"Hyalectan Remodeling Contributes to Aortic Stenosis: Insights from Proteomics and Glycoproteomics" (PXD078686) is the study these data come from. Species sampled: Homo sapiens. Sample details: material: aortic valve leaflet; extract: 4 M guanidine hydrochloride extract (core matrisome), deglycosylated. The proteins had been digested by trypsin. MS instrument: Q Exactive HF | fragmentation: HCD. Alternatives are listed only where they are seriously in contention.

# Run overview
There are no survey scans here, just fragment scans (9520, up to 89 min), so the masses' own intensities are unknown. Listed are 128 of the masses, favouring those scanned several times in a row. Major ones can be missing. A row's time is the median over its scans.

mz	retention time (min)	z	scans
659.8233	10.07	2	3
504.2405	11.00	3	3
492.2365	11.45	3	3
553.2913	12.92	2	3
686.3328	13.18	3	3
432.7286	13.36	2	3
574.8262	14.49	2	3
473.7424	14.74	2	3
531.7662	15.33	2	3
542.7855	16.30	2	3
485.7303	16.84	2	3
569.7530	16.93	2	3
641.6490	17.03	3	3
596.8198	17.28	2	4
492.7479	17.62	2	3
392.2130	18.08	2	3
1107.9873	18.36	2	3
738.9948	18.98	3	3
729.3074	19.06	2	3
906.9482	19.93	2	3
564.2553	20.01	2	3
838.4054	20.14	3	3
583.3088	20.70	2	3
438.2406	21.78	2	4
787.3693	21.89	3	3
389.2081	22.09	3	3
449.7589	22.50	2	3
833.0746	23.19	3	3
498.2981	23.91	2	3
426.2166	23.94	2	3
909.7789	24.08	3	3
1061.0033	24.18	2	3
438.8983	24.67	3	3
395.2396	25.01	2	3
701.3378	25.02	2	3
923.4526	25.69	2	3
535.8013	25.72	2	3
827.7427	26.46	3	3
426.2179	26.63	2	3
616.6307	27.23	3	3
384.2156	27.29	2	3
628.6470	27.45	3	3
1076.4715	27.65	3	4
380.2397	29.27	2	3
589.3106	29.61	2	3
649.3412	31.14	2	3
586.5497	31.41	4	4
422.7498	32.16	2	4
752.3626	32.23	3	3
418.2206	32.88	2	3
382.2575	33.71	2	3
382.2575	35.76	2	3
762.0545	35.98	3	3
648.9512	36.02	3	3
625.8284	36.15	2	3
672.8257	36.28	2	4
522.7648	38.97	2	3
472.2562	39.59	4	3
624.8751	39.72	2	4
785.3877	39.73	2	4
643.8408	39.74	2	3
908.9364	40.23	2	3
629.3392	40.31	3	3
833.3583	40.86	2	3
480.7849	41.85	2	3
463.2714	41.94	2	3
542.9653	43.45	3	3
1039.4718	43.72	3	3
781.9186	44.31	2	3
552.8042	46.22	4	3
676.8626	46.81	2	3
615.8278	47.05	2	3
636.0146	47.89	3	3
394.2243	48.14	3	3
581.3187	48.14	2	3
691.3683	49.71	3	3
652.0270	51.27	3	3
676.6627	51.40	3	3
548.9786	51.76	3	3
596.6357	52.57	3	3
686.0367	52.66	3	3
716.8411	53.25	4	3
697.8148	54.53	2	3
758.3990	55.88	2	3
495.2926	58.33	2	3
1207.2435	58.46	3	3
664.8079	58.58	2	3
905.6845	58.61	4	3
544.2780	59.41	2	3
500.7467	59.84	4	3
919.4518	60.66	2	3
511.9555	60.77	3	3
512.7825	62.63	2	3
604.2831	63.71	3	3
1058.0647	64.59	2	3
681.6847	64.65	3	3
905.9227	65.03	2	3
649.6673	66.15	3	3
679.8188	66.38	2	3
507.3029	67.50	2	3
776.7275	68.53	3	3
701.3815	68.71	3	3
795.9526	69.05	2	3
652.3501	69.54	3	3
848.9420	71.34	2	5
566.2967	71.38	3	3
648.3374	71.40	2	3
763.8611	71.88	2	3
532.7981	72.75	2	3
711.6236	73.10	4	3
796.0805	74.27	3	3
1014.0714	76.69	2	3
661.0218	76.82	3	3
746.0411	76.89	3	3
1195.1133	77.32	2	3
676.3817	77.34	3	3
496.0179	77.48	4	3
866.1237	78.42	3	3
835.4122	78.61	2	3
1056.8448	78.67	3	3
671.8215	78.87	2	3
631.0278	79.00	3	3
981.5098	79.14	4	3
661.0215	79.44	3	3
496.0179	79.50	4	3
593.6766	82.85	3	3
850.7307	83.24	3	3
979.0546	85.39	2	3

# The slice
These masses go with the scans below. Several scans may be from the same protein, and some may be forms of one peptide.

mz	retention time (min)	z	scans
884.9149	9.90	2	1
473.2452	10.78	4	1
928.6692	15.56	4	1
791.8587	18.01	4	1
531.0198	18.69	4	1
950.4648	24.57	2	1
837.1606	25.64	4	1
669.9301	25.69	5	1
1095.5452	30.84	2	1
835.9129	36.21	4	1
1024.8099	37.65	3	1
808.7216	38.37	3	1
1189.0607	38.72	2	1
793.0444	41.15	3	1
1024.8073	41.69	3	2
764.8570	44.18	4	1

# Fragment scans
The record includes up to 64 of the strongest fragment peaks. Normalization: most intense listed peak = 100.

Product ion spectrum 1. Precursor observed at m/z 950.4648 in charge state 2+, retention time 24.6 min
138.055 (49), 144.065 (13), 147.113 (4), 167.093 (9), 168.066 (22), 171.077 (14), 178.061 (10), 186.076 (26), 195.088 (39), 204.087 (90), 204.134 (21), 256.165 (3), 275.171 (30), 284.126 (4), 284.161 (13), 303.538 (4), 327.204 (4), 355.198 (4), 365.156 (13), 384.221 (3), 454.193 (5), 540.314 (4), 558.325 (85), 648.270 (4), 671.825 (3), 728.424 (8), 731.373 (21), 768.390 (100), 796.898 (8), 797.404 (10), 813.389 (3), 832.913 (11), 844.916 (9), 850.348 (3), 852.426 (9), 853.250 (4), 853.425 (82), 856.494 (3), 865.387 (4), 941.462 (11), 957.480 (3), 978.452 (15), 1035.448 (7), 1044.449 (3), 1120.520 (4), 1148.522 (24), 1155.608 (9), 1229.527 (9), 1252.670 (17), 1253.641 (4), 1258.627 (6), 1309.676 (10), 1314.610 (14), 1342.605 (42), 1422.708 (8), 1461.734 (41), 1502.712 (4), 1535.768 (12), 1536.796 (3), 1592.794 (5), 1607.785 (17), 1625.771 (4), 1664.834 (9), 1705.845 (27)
Ion assignments: 147.11 is y1+ +K, 204.13 is y2+ +G, 275.17 is y3+ +A, 558.33 is y6+ +P[Oxidation]GL, 728.42 is y8+ +GL, 856.49 is y9+ +Q, 1155.61 is y12+ +P[Oxidation]GE, 1252.67 is y13+ +P, 1309.68 is y14+ +G, 1422.71 is y15+ +P[Oxidation], 1535.77 is y16+ +P[Oxidation], 768.39 is y16++, 1592.79 is y17+ +G, 796.90 is y17++, 1705.85 is y18+ +P[Oxidation], 853.43 is y18++, 195.09 is b2+ +GH, 365.16 is b4+ +P[Oxidation]G, 648.27 is b7+ +P[Oxidation]P[Oxidation]G, 1044.45 is b11+, 1229.53 is b13+ +QG, 1342.61 is b14+ +L, 1625.77 is b17+ +P[Oxidation]GL, 813.39 is b17++, 844.92 is y18-NH3++, 167.09 is a2+, 1314.61 is a14+, 941.46 is precursor-H2O++, 171.08 is internal P[Oxidation]G, 284.13 is internal P[Oxidation]GP[Oxidation], 284.16 is internal GLP[Oxidation], 355.20 is internal P[Oxidation]GLA, 454.19 is internal P[Oxidation]GP[Oxidation]P[Oxidation]G, 797.40 is y17++ 13C
Match: GHP[Oxidation]GP[Oxidation]P[Oxidation]GPP[Oxidation]GEQGLP[Oxidation]GLAGK (0.75)
Source protein: Collagen alpha-1(V) chain (COL5A1, P20908), if the peptide is right

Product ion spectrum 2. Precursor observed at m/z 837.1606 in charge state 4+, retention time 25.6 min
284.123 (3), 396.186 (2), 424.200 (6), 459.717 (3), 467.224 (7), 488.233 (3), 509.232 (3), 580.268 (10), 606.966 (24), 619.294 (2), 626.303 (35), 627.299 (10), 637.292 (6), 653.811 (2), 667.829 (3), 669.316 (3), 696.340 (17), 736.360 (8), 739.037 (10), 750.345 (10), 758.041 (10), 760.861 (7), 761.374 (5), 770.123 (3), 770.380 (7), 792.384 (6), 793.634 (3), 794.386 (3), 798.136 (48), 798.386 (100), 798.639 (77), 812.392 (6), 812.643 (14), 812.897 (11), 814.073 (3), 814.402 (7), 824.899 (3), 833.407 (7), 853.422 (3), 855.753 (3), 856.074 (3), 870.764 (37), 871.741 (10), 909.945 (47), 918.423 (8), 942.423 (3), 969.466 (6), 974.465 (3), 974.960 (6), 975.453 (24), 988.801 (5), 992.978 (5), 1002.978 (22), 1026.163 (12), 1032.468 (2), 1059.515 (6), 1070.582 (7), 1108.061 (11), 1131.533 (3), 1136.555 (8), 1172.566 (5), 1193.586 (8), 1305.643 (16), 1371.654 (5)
Ion assignments: 626.30 is y6+, 619.29 is y12++, 667.83 is y13++ +P, 696.34 is y14++ +G, 760.86 is y15++ +E, 824.90 is y16++ +K, 853.42 is y17++ +G, 909.95 is y18++ +P[Oxidation], 606.97 is y18+++, 974.47 is y19++ +E, 1002.98 is y20++ +G, 1059.52 is y21++ +L, 1108.06 is y22++ +P, 739.04 is y22+++, 1136.56 is y23++ +G, 758.04 is y23+++, 814.07 is y25+++ +PA, 1305.64 is y27++ +P[Oxidation]G, 870.76 is y27+++, 969.47 is y31+++, 1026.16 is y33+++ +P[Oxidation]G, 798.14 is y34++++ +P[Oxidation], 812.39 is y35++++ +G, 736.36 is b9+, 1131.53 is b14+, 284.12 is internal GP[Oxidation]P[Oxidation], 396.19 is internal P[Oxidation]GPAG, 467.22 is internal P[Oxidation]GPAGA, 509.23 is internal P[Oxidation]P[Oxidation]GPAG, 798.39 is y34++++ 13C, 798.64 is y34++++ 13C2, 812.64 is y35++++ 13C, 812.90 is y35++++ 13C2, 814.40 is y25+++ 13C, 974.96 is y19++ 13C
Match: VGP[Oxidation]P[Oxidation]GPAGAP[Oxidation]GPAGPLGEP[Oxidation]GKEGPP[Oxidation]GLRGDP[Oxidation]GSHGR (0.30)
Source protein: Collagen alpha-2(V) chain (COL5A2, P05997), if the peptide is right

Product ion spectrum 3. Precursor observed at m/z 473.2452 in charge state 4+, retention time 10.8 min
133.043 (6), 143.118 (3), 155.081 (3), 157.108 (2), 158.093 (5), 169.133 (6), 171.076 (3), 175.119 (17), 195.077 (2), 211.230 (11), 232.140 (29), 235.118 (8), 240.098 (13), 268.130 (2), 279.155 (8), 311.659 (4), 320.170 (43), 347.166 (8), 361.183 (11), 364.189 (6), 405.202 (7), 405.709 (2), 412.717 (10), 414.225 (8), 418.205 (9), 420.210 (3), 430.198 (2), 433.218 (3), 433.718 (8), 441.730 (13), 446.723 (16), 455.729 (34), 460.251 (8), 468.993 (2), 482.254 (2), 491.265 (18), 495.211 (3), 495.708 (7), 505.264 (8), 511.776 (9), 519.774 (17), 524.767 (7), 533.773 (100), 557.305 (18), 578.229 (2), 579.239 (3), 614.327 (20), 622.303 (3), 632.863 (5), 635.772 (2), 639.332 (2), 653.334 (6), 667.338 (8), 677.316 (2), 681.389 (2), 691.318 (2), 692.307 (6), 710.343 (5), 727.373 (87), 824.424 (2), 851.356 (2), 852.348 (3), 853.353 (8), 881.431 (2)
Ion assignments: 175.12 is y1+ +R, 361.18 is y3+ +GE, 460.25 is y4+ +V, 557.31 is y5+ +P, 279.16 is y5++, 614.33 is y6+ +G, 727.37 is y7+ +P[Oxidation], 364.19 is y7++, 824.42 is y8+ +P, 412.72 is y8++, 639.33 is b6+, 320.17 is b6++, 405.20 is b8++ +P[Oxidation]G, 455.73 is b9++ +T, 505.26 is b10++ +V, 533.77 is b11++ +G, 667.34 is b14++ +PP[Oxidation]G, 157.11 is y1-H2O+, 158.09 is y1-NH3+, 710.34 is y7-NH3+, 482.25 is y10-NH3++, 622.30 is b6-NH3+, 311.66 is b6-NH3++, 446.72 is b9-H2O++, 524.77 is b11-H2O++, 468.99 is precursor-NH3++++, 155.08 is internal GP, 171.08 is internal P[Oxidation]G, 268.13 is internal GPP[Oxidation]
Match: RGPRGDP[Oxidation]GTVGPP[Oxidation]GPVGER (0.75)
Source protein: Collagen alpha-2(V) chain (COL5A2, P05997), if the peptide is right

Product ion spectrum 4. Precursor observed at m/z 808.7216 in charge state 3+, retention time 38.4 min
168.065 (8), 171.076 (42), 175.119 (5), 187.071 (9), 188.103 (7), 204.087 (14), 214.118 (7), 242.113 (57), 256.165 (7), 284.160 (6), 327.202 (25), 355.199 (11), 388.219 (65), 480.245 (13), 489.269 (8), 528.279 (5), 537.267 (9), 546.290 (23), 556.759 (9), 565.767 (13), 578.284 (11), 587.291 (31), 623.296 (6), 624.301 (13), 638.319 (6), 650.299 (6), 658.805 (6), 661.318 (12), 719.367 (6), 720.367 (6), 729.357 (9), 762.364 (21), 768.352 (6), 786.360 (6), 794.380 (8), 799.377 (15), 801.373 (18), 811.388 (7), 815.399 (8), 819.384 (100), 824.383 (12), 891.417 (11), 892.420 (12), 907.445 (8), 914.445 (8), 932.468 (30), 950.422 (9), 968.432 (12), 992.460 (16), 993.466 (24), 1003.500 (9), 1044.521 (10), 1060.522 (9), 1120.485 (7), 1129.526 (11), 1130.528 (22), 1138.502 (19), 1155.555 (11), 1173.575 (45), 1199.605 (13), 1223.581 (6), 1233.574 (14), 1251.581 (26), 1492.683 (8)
Ion assignments: 388.22 is y4+, 489.27 is y5+ +T, 546.29 is y6+ +G, 661.32 is y7+ +D, 762.36 is y8+ +T, 819.38 is y9+ +G, 932.47 is y10+ +I, 1003.50 is y11+ +A, 1060.52 is y12+ +G, 1173.58 is y13+ +P[Oxidation], 587.29 is y13++, 187.07 is b2+ +GE, 824.38 is b9+, 968.43 is b11+ +GS, 1138.50 is b13+ +P[Oxidation]G, 1251.58 is b14+ +L, 1492.68 is b17+ +P[Oxidation]GA, 528.28 is y6-H2O+, 801.37 is y9-H2O+, 914.45 is y10-H2O+, 1155.56 is y13-H2O+, 578.28 is y13-H2O++, 720.37 is y16-NH3++, 950.42 is b11-H2O+, 1120.49 is b13-H2O+, 1233.57 is b14-H2O+, 171.08 is internal P[Oxidation]G, 242.11 is internal P[Oxidation]GA, 284.16 is internal P[Oxidation]GL, 355.20 is internal LP[Oxidation]GA, 480.25 is internal PP[Oxidation]GP[Oxidation]V, 537.27 is internal PP[Oxidation]GP[Oxidation]VG
Match: GETGPP[Oxidation]GP[Oxidation]VGSP[Oxidation]GLP[Oxidation]GAIGTDGTP[Oxidation]GAK (0.35); GETGP[Oxidation]P[Oxidation]GPVGSP[Oxidation]GLP[Oxidation]GAIGTDGTP[Oxidation]GAK (0.35)
Source protein: Collagen alpha-2(V) chain (COL5A2, P05997), if the peptide is right

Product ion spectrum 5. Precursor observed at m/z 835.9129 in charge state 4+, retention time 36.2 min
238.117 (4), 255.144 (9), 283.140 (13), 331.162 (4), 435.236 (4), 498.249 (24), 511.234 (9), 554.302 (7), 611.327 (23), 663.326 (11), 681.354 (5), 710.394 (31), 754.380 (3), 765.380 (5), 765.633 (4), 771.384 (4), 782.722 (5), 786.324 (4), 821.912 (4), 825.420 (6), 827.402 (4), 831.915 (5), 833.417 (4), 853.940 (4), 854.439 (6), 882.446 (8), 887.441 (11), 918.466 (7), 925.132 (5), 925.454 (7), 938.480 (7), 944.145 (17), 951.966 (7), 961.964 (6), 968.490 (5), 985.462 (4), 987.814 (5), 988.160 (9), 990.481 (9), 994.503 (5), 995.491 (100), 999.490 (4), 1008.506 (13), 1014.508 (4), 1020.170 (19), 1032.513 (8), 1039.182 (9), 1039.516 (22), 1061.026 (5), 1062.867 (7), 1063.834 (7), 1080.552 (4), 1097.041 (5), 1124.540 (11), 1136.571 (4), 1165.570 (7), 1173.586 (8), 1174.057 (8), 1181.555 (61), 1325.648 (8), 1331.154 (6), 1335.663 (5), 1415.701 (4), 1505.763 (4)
Ion assignments: none
Match: not identified

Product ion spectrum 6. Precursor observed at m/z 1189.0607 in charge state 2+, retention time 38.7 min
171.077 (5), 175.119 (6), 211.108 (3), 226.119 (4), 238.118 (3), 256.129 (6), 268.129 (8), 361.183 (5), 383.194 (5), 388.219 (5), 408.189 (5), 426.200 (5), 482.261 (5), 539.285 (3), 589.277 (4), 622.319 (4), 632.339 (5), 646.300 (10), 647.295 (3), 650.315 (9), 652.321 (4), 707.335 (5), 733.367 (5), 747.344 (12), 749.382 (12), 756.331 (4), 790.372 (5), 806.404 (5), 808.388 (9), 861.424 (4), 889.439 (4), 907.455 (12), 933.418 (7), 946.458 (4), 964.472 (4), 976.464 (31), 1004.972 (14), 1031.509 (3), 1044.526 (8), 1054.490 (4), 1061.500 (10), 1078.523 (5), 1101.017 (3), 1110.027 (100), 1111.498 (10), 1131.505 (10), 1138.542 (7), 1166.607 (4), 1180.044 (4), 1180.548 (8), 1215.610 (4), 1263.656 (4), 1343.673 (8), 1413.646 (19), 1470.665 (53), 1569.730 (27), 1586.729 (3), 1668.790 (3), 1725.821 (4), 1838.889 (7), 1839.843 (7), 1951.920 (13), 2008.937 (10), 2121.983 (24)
Ion assignments: 175.12 is y1+ +R, 361.18 is y3+ +GE, 589.28 is y5+ +PM, 646.30 is y6+ +G, 747.34 is y7+ +T, 933.42 is y9+ +GE, 1131.51 is y11+ +PT, 1413.65 is y14+ +PQG, 707.34 is y14++, 1470.67 is y15+ +G, 1569.73 is y16+ +V, 1668.79 is y17+ +V, 1725.82 is y18+ +G, 1838.89 is y19+ +P[Oxidation], 1951.92 is y20+ +P[Oxidation], 976.46 is y20++, 2008.94 is y21+ +G, 1004.97 is y21++, 2121.98 is y22+ +P[Oxidation], 1061.50 is y22++, 1110.03 is y23++ +P, 1138.54 is y24++ +G, 256.13 is b3+ +TGP, 426.20 is b5+ +P[Oxidation]G, 808.39 is b9+, 907.46 is b10+ +V, 964.47 is b11+ +G, 1343.67 is b15+, 1101.02 is y23-H2O++, 238.12 is b3-H2O+, 408.19 is b5-H2O+, 790.37 is b9-H2O+, 889.44 is b10-H2O+, 946.46 is b11-H2O+, 1180.04 is precursor-H2O++, 1180.55 is precursor-NH3++, 171.08 is internal P[Oxidation]G, 211.11 is internal PP[Oxidation], 226.12 is internal PQ, 268.13 is internal GPP[Oxidation], 383.19 is internal P[Oxidation]P[Oxidation]GV, 482.26 is internal P[Oxidation]P[Oxidation]GVV, 539.29 is internal P[Oxidation]P[Oxidation]GVVG
Match: TGPP[Oxidation]GP[Oxidation]P[Oxidation]GVVGPQGPTGETGPMGER (0.90)
Source protein: Collagen alpha-1(V) chain (COL5A1, P20908)

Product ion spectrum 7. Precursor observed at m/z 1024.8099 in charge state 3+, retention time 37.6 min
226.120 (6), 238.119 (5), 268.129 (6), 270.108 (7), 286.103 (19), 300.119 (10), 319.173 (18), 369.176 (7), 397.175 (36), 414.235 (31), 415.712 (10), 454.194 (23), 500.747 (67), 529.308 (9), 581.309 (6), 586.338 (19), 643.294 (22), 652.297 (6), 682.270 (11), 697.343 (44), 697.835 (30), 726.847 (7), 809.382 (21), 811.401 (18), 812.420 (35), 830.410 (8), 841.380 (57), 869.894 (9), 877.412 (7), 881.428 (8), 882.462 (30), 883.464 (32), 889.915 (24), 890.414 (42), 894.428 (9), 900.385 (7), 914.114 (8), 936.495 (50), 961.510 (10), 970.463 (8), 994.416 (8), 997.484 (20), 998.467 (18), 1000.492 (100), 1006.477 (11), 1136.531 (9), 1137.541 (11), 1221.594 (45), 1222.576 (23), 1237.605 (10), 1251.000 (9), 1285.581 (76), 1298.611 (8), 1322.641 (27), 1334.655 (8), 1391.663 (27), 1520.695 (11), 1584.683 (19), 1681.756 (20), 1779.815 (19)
Ion assignments: 319.17 is y3+ +GSR, 529.31 is y5+ +PI, 586.34 is y6+ +G, 830.41 is y8+ +PM[Oxidation], 415.71 is y8++, 1000.49 is y10+ +P[Oxidation]G, 500.75 is y10++, 1285.58 is y13+ +P[Oxidation]GD, 643.29 is y13++, 1584.68 is y16+ +P[Oxidation]GE, 1681.76 is y17+ +P, 841.38 is y17++, 869.89 is y18++ +G, 581.31 is b6+, 894.43 is b9+ +GQQ, 1136.53 is b13+, 1334.66 is b15+ +PT, 1391.66 is b16+ +G, 812.42 is y8-H2O+, 1520.70 is y16-CH4SO+, 809.38 is y17-CH4SO++, 877.41 is b9-NH3+, 226.12 is internal PQ, 268.13 is internal GPP[Oxidation], 286.10 is internal P[Oxidation]GD, 300.12 is internal P[Oxidation]GE, 369.18 is internal TGPP[Oxidation], 397.18 is internal PP[Oxidation]GE, 1137.54 is b13+ 13C
Match: GPQGLQGQQGGAGPTGPP[Oxidation]GEP[Oxidation]GDP[Oxidation]GPM[Oxidation]GPIGSR (0.25); GPQGLQGQQGGAGPTGPP[Oxidation]GEP[Oxidation]GDP[Oxidation]GP[Oxidation]MGPIGSR (0.15)
Source protein: Collagen alpha-2(V) chain (COL5A2, P05997), if the peptide is right

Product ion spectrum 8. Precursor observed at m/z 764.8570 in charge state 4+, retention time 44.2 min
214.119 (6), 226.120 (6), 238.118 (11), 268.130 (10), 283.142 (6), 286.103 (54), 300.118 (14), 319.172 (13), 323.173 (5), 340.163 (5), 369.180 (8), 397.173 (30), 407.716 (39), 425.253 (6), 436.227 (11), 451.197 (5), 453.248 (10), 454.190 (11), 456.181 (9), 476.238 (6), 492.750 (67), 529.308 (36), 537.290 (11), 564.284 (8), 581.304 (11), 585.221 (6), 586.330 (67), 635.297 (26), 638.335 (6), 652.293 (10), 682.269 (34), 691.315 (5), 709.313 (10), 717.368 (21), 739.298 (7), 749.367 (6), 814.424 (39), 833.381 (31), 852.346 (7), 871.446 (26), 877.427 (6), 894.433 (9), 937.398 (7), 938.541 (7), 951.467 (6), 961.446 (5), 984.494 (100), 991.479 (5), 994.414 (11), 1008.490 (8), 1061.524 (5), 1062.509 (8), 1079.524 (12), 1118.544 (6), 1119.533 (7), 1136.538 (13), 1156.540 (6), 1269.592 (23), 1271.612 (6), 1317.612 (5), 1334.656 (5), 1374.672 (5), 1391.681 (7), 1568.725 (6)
Ion assignments: 319.17 is y3+ +GSR, 529.31 is y5+ +PI, 586.33 is y6+ +G, 717.37 is y7+ +M, 814.42 is y8+ +P, 407.72 is y8++, 871.45 is y9+ +G, 436.23 is y9++, 984.49 is y10+ +P[Oxidation], 492.75 is y10++, 1156.54 is y12+ +GD, 1269.59 is y13+ +P[Oxidation], 635.30 is y13++, 833.38 is y17++, 283.14 is b3+ +GPQ, 340.16 is b4+ +G, 453.25 is b5+ +L, 581.30 is b6+ +Q, 894.43 is b9+ +GQQ, 951.47 is b10+ +G, 1008.49 is b11+ +G, 1079.52 is b12+ +A, 1136.54 is b13+ +G, 1334.66 is b15+ +PT, 1391.68 is b16+ +G, 691.32 is y14-NH3++, 564.28 is b6-NH3+, 749.37 is b8-NH3+, 877.43 is b9-NH3+, 1061.52 is b12-H2O+, 1062.51 is b12-NH3+, 1118.54 is b13-H2O+, 1119.53 is b13-NH3+, 1317.61 is b15-NH3+, 425.25 is a5+, 226.12 is internal PQ, 268.13 is internal GPP[Oxidation], 286.10 is internal P[Oxidation]GD, 300.12 is internal P[Oxidation]GE, 397.17 is internal PP[Oxidation]GE
Match: GPQGLQGQQGGAGPTGPP[Oxidation]GEP[Oxidation]GDP[Oxidation]GPMGPIGSR (0.70)
Source protein: Collagen alpha-2(V) chain (COL5A2, P05997), if the peptide is right

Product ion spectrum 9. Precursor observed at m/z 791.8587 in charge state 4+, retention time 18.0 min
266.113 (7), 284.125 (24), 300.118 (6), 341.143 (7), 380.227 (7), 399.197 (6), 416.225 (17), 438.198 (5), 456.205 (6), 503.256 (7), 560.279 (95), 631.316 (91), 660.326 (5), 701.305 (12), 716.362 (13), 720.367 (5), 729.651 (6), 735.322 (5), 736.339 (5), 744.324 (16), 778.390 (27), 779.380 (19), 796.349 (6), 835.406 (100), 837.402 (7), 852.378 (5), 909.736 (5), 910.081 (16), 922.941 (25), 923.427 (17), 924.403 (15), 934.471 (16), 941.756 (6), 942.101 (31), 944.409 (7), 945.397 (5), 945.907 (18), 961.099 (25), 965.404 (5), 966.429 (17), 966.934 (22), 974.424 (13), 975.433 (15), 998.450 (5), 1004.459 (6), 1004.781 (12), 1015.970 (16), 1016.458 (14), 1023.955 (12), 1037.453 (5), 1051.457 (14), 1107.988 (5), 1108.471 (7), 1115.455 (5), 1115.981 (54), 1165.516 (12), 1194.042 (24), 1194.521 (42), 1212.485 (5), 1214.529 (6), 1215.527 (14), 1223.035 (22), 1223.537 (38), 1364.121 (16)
Ion assignments: 416.23 is y4+, 503.26 is y5+ +S, 560.28 is y6+ +G, 631.32 is y7+ +A, 778.39 is y8+ +F, 835.41 is y9+ +G, 934.47 is y10+ +V, 922.94 is y19++, 1015.97 is y21++ +GE, 1223.04 is y25++, 1364.12 is y28++ +PGK, 942.10 is y29+++ +P, 961.10 is y30+++ +G, 284.13 is b3+ +GPE, 341.14 is b4+ +G, 438.20 is b5+ +P, 720.37 is b8+ +PGK, 966.43 is b20++, 1051.46 is b22++ +P[Oxidation]G, 701.31 is b22+++, 1115.98 is b23++ +E, 744.32 is b23+++, 1165.52 is b24++ +V, 796.35 is b25+++ +G, 399.20 is y4-NH3+, 1214.53 is y25-NH3++, 266.11 is b3-H2O+, 300.12 is internal P[Oxidation]GE, 380.23 is internal PPGK, 456.21 is internal P[Oxidation]GEVG, 966.93 is b20++ 13C, 1223.54 is y25++ 13C
Match: GPEGPPGKP[Oxidation]GEDGEP[Oxidation]GRNGNP[Oxidation]GEVGFAGSP[Oxidation]GAR (0.35)
Source protein: Collagen alpha-2(V) chain (COL5A2, P05997), if the peptide is right

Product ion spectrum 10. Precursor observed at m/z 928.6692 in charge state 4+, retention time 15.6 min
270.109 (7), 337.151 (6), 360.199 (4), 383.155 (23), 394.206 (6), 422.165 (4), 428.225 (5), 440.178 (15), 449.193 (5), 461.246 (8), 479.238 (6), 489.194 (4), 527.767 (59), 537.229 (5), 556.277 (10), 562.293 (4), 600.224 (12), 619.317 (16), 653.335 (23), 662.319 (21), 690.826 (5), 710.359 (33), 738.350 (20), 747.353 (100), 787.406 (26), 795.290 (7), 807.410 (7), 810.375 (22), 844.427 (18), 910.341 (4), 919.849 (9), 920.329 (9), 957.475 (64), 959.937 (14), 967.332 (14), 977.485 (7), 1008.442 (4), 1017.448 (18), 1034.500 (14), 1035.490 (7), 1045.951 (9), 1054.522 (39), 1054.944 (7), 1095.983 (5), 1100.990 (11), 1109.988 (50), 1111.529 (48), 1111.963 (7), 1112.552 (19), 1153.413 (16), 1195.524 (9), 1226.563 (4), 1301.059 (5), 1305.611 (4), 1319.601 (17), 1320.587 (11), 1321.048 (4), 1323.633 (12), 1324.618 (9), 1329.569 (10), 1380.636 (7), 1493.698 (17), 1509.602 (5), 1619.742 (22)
Ion assignments: 360.20 is y3+ +GQR, 461.25 is y4+ +T, 562.29 is y5+ +T, 619.32 is y6+ +G, 787.41 is y8+ +PA, 394.21 is y8++, 844.43 is y9+ +G, 957.48 is y10+ +P[Oxidation], 479.24 is y10++, 1054.52 is y11+ +P, 527.77 is y11++, 556.28 is y12++ +G, 1226.56 is y13+ +D, 1323.63 is y14+ +P, 662.32 is y14++, 1380.64 is y15+ +G, 690.83 is y15++, 1493.70 is y16+ +P[Oxidation], 747.35 is y16++, 428.23 is b4+, 653.34 is b7+ +GPA, 710.36 is b8+ +G, 807.41 is b9+ +P, 977.49 is b11+ +P[Oxidation]G, 1034.50 is b12+ +G, 1319.60 is b15+ +P[Oxidation]GD, 1619.74 is b18+ +KGD, 810.38 is b18++, 959.94 is b21++ +P[Oxidation]GE, 1017.45 is b22++ +D, 1045.95 is b23++ +G, 1109.99 is b24++ +Q, 1301.06 is b28++, 1329.57 is b29++ +G, 1305.61 is y14-H2O+, 738.35 is y16-H2O++, 1008.44 is b22-H2O++, 1100.99 is b24-H2O++, 1321.05 is b29-NH3++, 270.11 is internal GPD, 383.16 is internal P[Oxidation]GPD, 440.18 is internal P[Oxidation]GPDG, 537.23 is internal P[Oxidation]GPDGP, 600.22 is internal P[Oxidation]GEDGQ
Match: VGDRGPAGPP[Oxidation]GGP[Oxidation]GDKGDP[Oxidation]GEDGQP[Oxidation]GPDGPP[Oxidation]GPAGTTGQR (0.70)
Source protein: Collagen alpha-2(V) chain (COL5A2, P05997), if the peptide is right

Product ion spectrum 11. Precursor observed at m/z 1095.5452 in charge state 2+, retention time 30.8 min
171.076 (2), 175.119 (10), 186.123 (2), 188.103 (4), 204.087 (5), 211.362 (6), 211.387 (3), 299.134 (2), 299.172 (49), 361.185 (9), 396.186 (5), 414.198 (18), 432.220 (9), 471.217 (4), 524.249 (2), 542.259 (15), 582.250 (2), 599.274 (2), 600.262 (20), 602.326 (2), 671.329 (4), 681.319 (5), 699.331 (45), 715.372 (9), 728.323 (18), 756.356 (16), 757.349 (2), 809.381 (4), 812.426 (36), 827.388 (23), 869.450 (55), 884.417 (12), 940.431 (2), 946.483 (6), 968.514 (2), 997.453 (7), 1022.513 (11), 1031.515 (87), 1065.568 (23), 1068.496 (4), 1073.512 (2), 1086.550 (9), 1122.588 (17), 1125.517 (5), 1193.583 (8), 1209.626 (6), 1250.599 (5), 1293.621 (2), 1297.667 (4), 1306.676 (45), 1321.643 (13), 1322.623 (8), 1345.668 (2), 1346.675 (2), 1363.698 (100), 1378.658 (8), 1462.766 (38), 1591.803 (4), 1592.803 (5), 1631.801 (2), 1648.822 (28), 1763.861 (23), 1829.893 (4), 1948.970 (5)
Ion assignments: 175.12 is y1+ +R, 361.19 is y3+ +GE, 432.22 is y4+ +A, 602.33 is y6+ +GL, 715.37 is y7+ +P[Oxidation], 812.43 is y8+ +P, 869.45 is y9+ +G, 968.51 is y10+ +V, 1065.57 is y11+ +P, 1122.59 is y12+ +G, 1209.63 is y13+ +S, 1306.68 is y14+ +P, 1363.70 is y15+ +G, 1462.77 is y16+ +V, 1591.80 is y17+ +E, 1648.82 is y18+ +G, 1763.86 is y19+ +D, 946.48 is y20++ +K, 1948.97 is y21+ +G, 1031.52 is y22++ +P[Oxidation], 299.13 is b4+, 542.26 is b6+ +KD, 599.27 is b7+ +G, 728.32 is b8+ +E, 827.39 is b9+ +V, 884.42 is b10+ +G, 1068.50 is b12+ +PS, 1125.52 is b13+ +G, 1321.64 is b15+ +PV, 1378.66 is b16+ +G, 1829.89 is b21+, 1345.67 is y15-H2O+, 1346.68 is y15-NH3+, 1631.80 is y18-NH3+, 1022.51 is y22-H2O++, 524.25 is b6-H2O+, 582.25 is b7-NH3+, 809.38 is b9-H2O+, 681.32 is b16-NH3++, 1086.55 is precursor-H2O++, 171.08 is internal P[Oxidation]G, 186.12 is internal GK, 299.17 is internal P[Oxidation]GK, 414.20 is internal P[Oxidation]GKD, 471.22 is internal P[Oxidation]GKDG, 600.26 is internal P[Oxidation]GKDGE, 1592.80 is y17+ 13C
Match: GAP[Oxidation]GKDGEVGPSGPVGPP[Oxidation]GLAGER (0.90)
Source protein: Collagen alpha-2(V) chain (COL5A2, P05997)

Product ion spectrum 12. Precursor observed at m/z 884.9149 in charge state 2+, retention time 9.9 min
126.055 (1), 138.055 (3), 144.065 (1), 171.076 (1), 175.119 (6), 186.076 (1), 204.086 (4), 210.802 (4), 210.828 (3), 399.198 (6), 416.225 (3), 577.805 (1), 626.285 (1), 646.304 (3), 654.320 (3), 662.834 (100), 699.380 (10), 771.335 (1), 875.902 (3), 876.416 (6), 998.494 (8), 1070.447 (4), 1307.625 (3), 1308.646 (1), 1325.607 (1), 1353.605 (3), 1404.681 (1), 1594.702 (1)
Ion assignments: 175.12 is y1+ +R, 416.23 is y4+ +P[Oxidation]GA, 699.38 is y7+ +P[Oxidation]GL, 998.49 is y10+ +P[Oxidation]GE, 577.81 is y11++ +R, 662.83 is y13++ +P[Oxidation]G, 771.34 is b8+, 1070.45 is b11+ +P[Oxidation]GE, 1353.61 is b14+ +P[Oxidation]GL, 1594.70 is b17+ +P[Oxidation]GA, 399.20 is y4-NH3+, 1307.63 is y13-NH3+, 654.32 is y13-NH3++, 1325.61 is a14+, 875.90 is precursor-H2O++, 171.08 is internal P[Oxidation]G, 626.29 is internal P[Oxidation]GRP[Oxidation]GE
Match: GSQGDP[Oxidation]GRP[Oxidation]GEP[Oxidation]GLP[Oxidation]GAR (0.40)
Source protein: Collagen alpha-2(V) chain (COL5A2, P05997), if the peptide is right

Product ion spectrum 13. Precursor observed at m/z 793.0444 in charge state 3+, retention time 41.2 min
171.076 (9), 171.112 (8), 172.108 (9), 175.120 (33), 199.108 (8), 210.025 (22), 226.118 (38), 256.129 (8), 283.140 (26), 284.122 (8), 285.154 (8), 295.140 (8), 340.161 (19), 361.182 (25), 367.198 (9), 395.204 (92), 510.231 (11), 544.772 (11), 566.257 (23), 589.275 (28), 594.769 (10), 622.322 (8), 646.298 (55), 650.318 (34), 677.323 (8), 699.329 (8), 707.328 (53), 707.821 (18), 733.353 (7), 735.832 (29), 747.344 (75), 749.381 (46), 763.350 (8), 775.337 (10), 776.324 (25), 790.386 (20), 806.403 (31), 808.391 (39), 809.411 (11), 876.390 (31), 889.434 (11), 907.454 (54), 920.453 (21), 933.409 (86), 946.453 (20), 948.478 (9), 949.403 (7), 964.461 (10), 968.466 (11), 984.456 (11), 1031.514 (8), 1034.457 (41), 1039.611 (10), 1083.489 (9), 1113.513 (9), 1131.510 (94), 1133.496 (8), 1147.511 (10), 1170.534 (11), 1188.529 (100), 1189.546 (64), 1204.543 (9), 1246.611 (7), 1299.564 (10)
Ion assignments: 175.12 is y1+ +R, 361.18 is y3+ +GE, 589.28 is y5+ +PM, 295.14 is y5++, 646.30 is y6+ +G, 747.34 is y7+ +T, 876.39 is y8+ +E, 933.41 is y9+ +G, 1034.46 is y10+ +T, 1131.51 is y11+ +P, 566.26 is y11++, 1188.53 is y12+ +G, 594.77 is y12++, 707.33 is y14++ +PQ, 735.83 is y15++ +G, 256.13 is b3+ +TGP, 808.39 is b9+, 907.45 is b10+ +V, 964.46 is b11+ +G, 1246.61 is b14+ +PQG, 1113.51 is y11-H2O+, 1170.53 is y12-H2O+, 1299.56 is y13-NH3+, 889.43 is b10-H2O+, 946.45 is b11-H2O+, 171.08 is internal P[Oxidation]G, 171.11 is internal PT-CO, 199.11 is internal PT, 226.12 is internal PQ, 283.14 is internal GPQ, 284.12 is internal P[Oxidation]GP[Oxidation], 340.16 is internal GPQG
Match: TGPP[Oxidation]GP[Oxidation]P[Oxidation]GVVGPQGPTGETGPMGER (0.35); TGP[Oxidation]P[Oxidation]GPP[Oxidation]GVVGPQGPTGETGPMGER (0.35)
Source protein: Collagen alpha-1(V) chain (COL5A1, P20908), if the peptide is right

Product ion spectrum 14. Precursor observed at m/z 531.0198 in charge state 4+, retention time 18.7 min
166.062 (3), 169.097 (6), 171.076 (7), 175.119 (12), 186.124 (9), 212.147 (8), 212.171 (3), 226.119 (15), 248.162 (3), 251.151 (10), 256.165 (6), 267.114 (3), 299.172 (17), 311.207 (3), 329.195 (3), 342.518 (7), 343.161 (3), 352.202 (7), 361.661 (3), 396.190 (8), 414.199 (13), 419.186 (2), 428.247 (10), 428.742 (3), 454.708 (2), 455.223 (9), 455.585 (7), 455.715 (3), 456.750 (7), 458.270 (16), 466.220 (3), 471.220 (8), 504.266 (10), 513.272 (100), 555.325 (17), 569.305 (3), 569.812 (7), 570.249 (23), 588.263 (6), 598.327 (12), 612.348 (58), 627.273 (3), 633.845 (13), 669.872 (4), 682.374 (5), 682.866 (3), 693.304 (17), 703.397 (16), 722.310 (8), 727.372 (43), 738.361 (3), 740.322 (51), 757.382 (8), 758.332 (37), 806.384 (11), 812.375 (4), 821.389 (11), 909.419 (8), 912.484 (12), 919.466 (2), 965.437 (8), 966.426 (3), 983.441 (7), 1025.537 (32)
Ion assignments: 175.12 is y1+ +R, 458.27 is y4+ +P[Oxidation]GL, 555.33 is y5+ +P, 612.35 is y6+ +G, 727.37 is y7+ +D, 912.48 is y9+ +GK, 456.75 is y9++, 1025.54 is y10+ +P[Oxidation], 513.27 is y10++, 342.52 is y10+++, 569.81 is y11++ +L, 598.33 is y12++ +G, 633.85 is y13++ +A, 682.37 is y14++ +P, 588.26 is b6+, 758.33 is b8+ +P[Oxidation]G, 983.44 is b11+ +PAG, 504.27 is y10-H2O++, 455.22 is b5-H2O+, 570.25 is b6-H2O+, 740.32 is b8-H2O+, 419.19 is b9-H2O++, 454.71 is b10-H2O++, 965.44 is b11-H2O+, 966.43 is b11-NH3+, 169.10 is internal PA, 171.08 is internal P[Oxidation]G, 186.12 is internal KG, 226.12 is internal GPA, 299.17 is internal P[Oxidation]GK, 396.19 is internal P[Oxidation]GPAG, 414.20 is internal KGDP[Oxidation], 471.22 is internal P[Oxidation]GKDG
Match: EGTKGDP[Oxidation]GPAGLP[Oxidation]GKDGPP[Oxidation]GLR (0.70)
Source protein: Collagen alpha-1(V) chain (COL5A1, P20908), if the peptide is right

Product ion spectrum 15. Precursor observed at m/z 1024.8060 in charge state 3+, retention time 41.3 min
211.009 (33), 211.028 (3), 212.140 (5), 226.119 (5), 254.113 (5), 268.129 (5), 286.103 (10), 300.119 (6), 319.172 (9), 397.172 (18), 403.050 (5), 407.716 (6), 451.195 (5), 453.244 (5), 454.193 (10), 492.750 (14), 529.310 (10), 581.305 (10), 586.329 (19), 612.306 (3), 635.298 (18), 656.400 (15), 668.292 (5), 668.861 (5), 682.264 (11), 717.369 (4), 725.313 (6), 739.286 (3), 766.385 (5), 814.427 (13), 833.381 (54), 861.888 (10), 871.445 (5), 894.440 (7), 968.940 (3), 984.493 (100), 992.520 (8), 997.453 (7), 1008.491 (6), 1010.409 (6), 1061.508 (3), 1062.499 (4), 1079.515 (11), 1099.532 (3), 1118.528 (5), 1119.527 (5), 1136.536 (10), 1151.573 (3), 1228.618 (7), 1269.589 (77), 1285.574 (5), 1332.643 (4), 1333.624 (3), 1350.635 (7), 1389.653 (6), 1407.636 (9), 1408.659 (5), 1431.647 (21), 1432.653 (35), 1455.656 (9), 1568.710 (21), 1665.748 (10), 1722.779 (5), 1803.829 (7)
Ion assignments: 319.17 is y3+ +GSR, 529.31 is y5+ +PI, 586.33 is y6+ +G, 717.37 is y7+ +M, 814.43 is y8+ +P, 407.72 is y8++, 871.45 is y9+ +G, 984.49 is y10+ +P[Oxidation], 492.75 is y10++, 1099.53 is y11+ +D, 1269.59 is y13+ +P[Oxidation]G, 635.30 is y13++, 1455.66 is y15+ +GE, 1568.71 is y16+ +P[Oxidation], 1665.75 is y17+ +P, 833.38 is y17++, 1722.78 is y18+ +G, 861.89 is y18++, 968.94 is y20++ +P[Oxidation]T, 997.45 is y21++ +G, 453.24 is b5+, 581.31 is b6+ +Q, 766.39 is b8+ +GQ, 894.44 is b9+ +Q, 1008.49 is b11+ +GG, 1079.52 is b12+ +A, 1136.54 is b13+ +G, 1350.64 is b15+ +P[Oxidation]T, 1803.83 is b20+, 1061.51 is b12-H2O+, 1062.50 is b12-NH3+, 1118.53 is b13-H2O+, 1119.53 is b13-NH3+, 1332.64 is b15-H2O+, 1333.62 is b15-NH3+, 1389.65 is b16-H2O+, 226.12 is internal PQ, 268.13 is internal GPP[Oxidation], 286.10 is internal P[Oxidation]GD, 300.12 is internal P[Oxidation]GE, 397.17 is internal PP[Oxidation]GE
Match: GPQGLQGQQGGAGP[Oxidation]TGPP[Oxidation]GEP[Oxidation]GDP[Oxidation]GPMGPIGSR (0.70)
Source protein: Collagen alpha-2(V) chain (COL5A2, P05997), if the peptide is right

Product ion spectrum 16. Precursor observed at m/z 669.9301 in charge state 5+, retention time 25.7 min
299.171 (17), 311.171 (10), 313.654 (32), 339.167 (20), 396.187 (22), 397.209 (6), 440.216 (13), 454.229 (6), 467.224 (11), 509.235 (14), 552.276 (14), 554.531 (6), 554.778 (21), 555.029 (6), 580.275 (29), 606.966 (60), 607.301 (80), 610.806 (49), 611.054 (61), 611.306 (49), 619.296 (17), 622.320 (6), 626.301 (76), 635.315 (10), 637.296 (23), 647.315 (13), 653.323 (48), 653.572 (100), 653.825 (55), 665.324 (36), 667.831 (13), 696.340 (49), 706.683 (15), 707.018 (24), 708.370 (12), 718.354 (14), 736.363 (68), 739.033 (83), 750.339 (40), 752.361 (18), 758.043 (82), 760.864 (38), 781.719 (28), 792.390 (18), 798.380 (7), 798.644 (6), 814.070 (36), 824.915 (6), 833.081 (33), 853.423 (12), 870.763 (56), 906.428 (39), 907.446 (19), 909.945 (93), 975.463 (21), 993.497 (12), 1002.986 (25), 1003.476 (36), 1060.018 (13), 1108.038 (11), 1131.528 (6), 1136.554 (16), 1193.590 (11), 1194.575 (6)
Ion assignments: 626.30 is y6+, 313.65 is y6++, 619.30 is y12++, 667.83 is y13++ +P, 696.34 is y14++ +G, 760.86 is y15++ +E, 824.92 is y16++ +K, 853.42 is y17++ +G, 909.95 is y18++ +P[Oxidation], 606.97 is y18+++, 1002.99 is y20++ +GE, 706.68 is y21+++ +L, 1108.04 is y22++ +P, 739.03 is y22+++, 1136.55 is y23++ +G, 758.04 is y23+++, 781.72 is y24+++ +A, 814.07 is y25+++ +P, 833.08 is y26+++ +G, 870.76 is y27+++ +P[Oxidation], 440.22 is b5+, 665.32 is b8+ +PAG, 736.36 is b9+ +A, 906.43 is b11+ +P[Oxidation]G, 1003.48 is b12+ +P, 1131.53 is b14+ +AG, 907.45 is b30+++, 752.36 is y15-NH3++, 647.32 is b8-H2O+, 718.35 is b9-H2O+, 708.37 is a9+, 299.17 is internal P[Oxidation]GK, 339.17 is internal P[Oxidation]GPA, 396.19 is internal P[Oxidation]GPAG, 397.21 is internal PLGE, 467.22 is internal P[Oxidation]GPAGA, 509.24 is internal P[Oxidation]P[Oxidation]GPAG, 607.30 is y18+++ 13C, 707.02 is y21+++ 13C
Match: VGP[Oxidation]P[Oxidation]GPAGAP[Oxidation]GPAGPLGEP[Oxidation]GKEGPP[Oxidation]GLRGDP[Oxidation]GSHGR (0.55); VGP[Oxidation]P[Oxidation]GPAGAP[Oxidation]GPAGPLGEP[Oxidation]GKEGP[Oxidation]PGLRGDP[Oxidation]GSHGR (0.15)
Source protein: Collagen alpha-2(V) chain (COL5A2, P05997), if the peptide is right

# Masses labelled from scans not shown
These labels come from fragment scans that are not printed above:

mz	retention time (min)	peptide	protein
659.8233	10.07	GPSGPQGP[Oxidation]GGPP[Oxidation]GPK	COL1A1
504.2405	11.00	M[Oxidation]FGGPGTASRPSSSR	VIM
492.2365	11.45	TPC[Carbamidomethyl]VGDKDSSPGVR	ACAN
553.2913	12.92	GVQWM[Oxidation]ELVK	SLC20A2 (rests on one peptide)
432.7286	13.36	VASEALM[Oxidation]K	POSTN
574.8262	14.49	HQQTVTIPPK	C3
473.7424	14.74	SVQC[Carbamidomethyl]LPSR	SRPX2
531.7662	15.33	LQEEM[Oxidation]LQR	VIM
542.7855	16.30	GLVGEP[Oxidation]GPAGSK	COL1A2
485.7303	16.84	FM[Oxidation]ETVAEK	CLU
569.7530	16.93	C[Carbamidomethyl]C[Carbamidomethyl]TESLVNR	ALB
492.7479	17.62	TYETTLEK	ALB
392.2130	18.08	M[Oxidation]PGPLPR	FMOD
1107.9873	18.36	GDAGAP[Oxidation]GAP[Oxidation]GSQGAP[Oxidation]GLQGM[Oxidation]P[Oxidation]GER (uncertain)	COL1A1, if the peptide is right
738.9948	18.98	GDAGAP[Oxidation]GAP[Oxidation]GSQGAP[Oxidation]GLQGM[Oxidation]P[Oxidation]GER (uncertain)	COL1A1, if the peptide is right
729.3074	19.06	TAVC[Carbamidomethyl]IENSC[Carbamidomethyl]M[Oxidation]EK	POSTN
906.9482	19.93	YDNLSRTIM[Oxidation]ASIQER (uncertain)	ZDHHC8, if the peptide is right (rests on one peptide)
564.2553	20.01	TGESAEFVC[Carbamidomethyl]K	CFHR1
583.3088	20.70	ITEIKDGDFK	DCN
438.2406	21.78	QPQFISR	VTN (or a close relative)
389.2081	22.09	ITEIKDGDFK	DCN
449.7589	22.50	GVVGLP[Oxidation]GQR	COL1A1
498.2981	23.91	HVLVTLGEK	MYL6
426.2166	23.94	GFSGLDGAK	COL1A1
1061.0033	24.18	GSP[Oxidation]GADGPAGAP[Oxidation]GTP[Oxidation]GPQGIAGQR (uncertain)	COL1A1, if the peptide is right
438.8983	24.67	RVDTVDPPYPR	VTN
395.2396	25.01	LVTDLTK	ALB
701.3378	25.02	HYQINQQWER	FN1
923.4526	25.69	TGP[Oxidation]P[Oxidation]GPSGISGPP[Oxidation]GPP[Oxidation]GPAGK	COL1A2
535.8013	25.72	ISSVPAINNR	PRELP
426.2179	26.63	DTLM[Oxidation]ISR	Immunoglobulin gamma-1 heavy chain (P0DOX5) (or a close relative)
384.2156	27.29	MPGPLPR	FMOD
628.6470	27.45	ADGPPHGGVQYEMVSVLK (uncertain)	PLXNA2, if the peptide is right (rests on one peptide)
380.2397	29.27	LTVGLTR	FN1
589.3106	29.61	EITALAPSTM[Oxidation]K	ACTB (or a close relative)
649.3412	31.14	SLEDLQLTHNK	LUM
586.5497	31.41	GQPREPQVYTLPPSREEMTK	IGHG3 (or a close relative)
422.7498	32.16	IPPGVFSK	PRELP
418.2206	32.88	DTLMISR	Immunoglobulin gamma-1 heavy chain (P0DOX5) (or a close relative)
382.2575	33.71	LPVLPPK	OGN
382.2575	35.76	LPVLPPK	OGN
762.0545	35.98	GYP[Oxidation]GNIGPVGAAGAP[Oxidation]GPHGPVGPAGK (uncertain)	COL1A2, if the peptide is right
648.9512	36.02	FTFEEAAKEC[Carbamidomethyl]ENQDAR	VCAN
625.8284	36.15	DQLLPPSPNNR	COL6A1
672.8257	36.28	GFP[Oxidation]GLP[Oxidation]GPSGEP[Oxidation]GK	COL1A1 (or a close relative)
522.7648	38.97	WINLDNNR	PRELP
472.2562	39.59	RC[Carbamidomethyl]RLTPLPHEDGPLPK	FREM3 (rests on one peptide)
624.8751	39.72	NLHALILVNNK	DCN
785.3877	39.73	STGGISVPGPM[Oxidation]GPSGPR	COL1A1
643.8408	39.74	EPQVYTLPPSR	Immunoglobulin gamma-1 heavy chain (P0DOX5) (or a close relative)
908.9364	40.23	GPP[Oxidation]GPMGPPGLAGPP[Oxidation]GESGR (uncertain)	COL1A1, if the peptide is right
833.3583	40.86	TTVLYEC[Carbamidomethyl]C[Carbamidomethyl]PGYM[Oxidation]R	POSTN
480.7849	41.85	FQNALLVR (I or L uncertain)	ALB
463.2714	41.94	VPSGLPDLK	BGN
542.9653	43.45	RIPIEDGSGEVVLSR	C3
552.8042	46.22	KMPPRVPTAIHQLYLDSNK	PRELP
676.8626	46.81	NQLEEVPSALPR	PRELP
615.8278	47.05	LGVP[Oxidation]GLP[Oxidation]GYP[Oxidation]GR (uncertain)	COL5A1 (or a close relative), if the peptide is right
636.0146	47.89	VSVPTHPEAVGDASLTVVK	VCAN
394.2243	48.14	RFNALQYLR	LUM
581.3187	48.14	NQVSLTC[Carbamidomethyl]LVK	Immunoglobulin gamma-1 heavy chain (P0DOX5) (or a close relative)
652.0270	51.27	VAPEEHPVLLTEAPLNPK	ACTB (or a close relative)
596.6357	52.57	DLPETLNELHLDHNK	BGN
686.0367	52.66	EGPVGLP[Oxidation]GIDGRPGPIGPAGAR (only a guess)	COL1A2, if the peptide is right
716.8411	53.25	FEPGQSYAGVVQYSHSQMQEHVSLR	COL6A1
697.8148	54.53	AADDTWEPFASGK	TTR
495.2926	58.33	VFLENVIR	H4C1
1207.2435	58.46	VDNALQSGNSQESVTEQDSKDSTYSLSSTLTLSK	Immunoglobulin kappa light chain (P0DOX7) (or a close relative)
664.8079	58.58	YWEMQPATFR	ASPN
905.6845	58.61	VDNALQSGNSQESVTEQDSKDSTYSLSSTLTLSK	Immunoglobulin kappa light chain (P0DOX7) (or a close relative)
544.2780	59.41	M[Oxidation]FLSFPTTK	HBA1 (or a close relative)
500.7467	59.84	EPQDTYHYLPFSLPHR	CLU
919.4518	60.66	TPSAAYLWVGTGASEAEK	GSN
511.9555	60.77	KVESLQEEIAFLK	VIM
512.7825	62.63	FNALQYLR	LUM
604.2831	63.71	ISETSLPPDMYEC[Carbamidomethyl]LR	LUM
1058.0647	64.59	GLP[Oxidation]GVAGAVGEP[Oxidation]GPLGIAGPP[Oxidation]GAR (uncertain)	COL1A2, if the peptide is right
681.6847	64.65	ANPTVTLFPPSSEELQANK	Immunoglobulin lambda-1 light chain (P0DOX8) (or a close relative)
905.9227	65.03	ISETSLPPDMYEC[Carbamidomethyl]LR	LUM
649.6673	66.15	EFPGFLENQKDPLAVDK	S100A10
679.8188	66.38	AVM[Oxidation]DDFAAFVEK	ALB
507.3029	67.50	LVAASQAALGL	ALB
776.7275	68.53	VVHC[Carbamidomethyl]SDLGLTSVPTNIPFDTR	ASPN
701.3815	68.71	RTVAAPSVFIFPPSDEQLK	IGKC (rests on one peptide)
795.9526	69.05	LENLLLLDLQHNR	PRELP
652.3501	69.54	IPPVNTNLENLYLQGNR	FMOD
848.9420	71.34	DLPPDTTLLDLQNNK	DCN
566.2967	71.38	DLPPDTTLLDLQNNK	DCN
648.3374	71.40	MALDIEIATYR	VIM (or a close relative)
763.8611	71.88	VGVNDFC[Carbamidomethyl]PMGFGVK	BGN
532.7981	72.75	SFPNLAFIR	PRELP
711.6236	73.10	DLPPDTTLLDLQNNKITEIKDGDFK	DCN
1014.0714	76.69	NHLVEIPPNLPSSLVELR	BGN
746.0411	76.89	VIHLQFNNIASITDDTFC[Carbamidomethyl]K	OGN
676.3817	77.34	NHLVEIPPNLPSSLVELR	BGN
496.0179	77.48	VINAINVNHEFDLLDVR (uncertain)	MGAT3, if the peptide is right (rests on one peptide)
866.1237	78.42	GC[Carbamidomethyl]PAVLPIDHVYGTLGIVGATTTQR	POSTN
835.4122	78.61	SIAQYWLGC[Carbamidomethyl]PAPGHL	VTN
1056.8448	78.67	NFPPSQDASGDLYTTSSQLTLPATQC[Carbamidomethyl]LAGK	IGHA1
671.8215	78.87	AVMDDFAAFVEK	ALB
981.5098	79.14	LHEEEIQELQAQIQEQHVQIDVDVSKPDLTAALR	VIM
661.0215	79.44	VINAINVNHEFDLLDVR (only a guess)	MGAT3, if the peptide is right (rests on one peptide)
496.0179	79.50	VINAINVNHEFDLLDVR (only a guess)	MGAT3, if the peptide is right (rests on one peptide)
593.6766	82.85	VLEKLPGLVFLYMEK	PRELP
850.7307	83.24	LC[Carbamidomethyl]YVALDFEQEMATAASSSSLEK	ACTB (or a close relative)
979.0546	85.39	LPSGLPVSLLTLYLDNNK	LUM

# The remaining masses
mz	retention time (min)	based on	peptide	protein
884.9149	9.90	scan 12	GSQGDP[Oxidation]GRP[Oxidation]GEP[Oxidation]GLP[Oxidation]GAR (only a guess)	COL5A2, if the peptide is right
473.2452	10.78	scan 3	RGPRGDP[Oxidation]GTVGPP[Oxidation]GPVGER (uncertain)	COL5A2, if the peptide is right
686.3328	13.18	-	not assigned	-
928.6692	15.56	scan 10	VGDRGPAGPP[Oxidation]GGP[Oxidation]GDKGDP[Oxidation]GEDGQP[Oxidation]GPDGPP[Oxidation]GPAGTTGQR (uncertain)	COL5A2, if the peptide is right
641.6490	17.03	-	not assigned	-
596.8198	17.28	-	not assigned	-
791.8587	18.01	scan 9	GPEGPPGKP[Oxidation]GEDGEP[Oxidation]GRNGNP[Oxidation]GEVGFAGSP[Oxidation]GAR (only a guess)	COL5A2, if the peptide is right
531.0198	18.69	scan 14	EGTKGDP[Oxidation]GPAGLP[Oxidation]GKDGPP[Oxidation]GLR (uncertain)	COL5A1, if the peptide is right
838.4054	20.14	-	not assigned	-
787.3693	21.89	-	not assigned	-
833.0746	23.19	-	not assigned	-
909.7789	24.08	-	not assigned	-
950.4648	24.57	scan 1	GHP[Oxidation]GP[Oxidation]P[Oxidation]GPP[Oxidation]GEQGLP[Oxidation]GLAGK (uncertain)	COL5A1, if the peptide is right
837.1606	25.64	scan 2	VGP[Oxidation]P[Oxidation]GPAGAP[Oxidation]GPAGPLGEP[Oxidation]GKEGPP[Oxidation]GLRGDP[Oxidation]GSHGR (only a guess)	COL5A2, if the peptide is right
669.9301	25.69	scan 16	VGP[Oxidation]P[Oxidation]GPAGAP[Oxidation]GPAGPLGEP[Oxidation]GKEGPP[Oxidation]GLRGDP[Oxidation]GSHGR (uncertain)	COL5A2, if the peptide is right
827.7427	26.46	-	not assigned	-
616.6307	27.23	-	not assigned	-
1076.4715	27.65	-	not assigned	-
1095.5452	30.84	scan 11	GAP[Oxidation]GKDGEVGPSGPVGPP[Oxidation]GLAGER	COL5A2
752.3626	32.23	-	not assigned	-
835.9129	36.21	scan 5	not assigned	-
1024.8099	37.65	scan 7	GPQGLQGQQGGAGPTGPP[Oxidation]GEP[Oxidation]GDP[Oxidation]GPM[Oxidation]GPIGSR (only a guess)	COL5A2, if the peptide is right
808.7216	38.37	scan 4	GETGPP[Oxidation]GP[Oxidation]VGSP[Oxidation]GLP[Oxidation]GAIGTDGTP[Oxidation]GAK (only a guess)	COL5A2, if the peptide is right
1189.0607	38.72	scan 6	TGPP[Oxidation]GP[Oxidation]P[Oxidation]GVVGPQGPTGETGPMGER	COL5A1
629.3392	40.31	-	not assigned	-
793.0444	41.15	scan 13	TGPP[Oxidation]GP[Oxidation]P[Oxidation]GVVGPQGPTGETGPMGER (only a guess)	COL5A1, if the peptide is right
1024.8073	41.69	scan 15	GPQGLQGQQGGAGP[Oxidation]TGPP[Oxidation]GEP[Oxidation]GDP[Oxidation]GPMGPIGSR (uncertain)	COL5A2, if the peptide is right
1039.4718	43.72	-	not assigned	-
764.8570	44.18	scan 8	GPQGLQGQQGGAGPTGPP[Oxidation]GEP[Oxidation]GDP[Oxidation]GPMGPIGSR (uncertain)	COL5A2, if the peptide is right
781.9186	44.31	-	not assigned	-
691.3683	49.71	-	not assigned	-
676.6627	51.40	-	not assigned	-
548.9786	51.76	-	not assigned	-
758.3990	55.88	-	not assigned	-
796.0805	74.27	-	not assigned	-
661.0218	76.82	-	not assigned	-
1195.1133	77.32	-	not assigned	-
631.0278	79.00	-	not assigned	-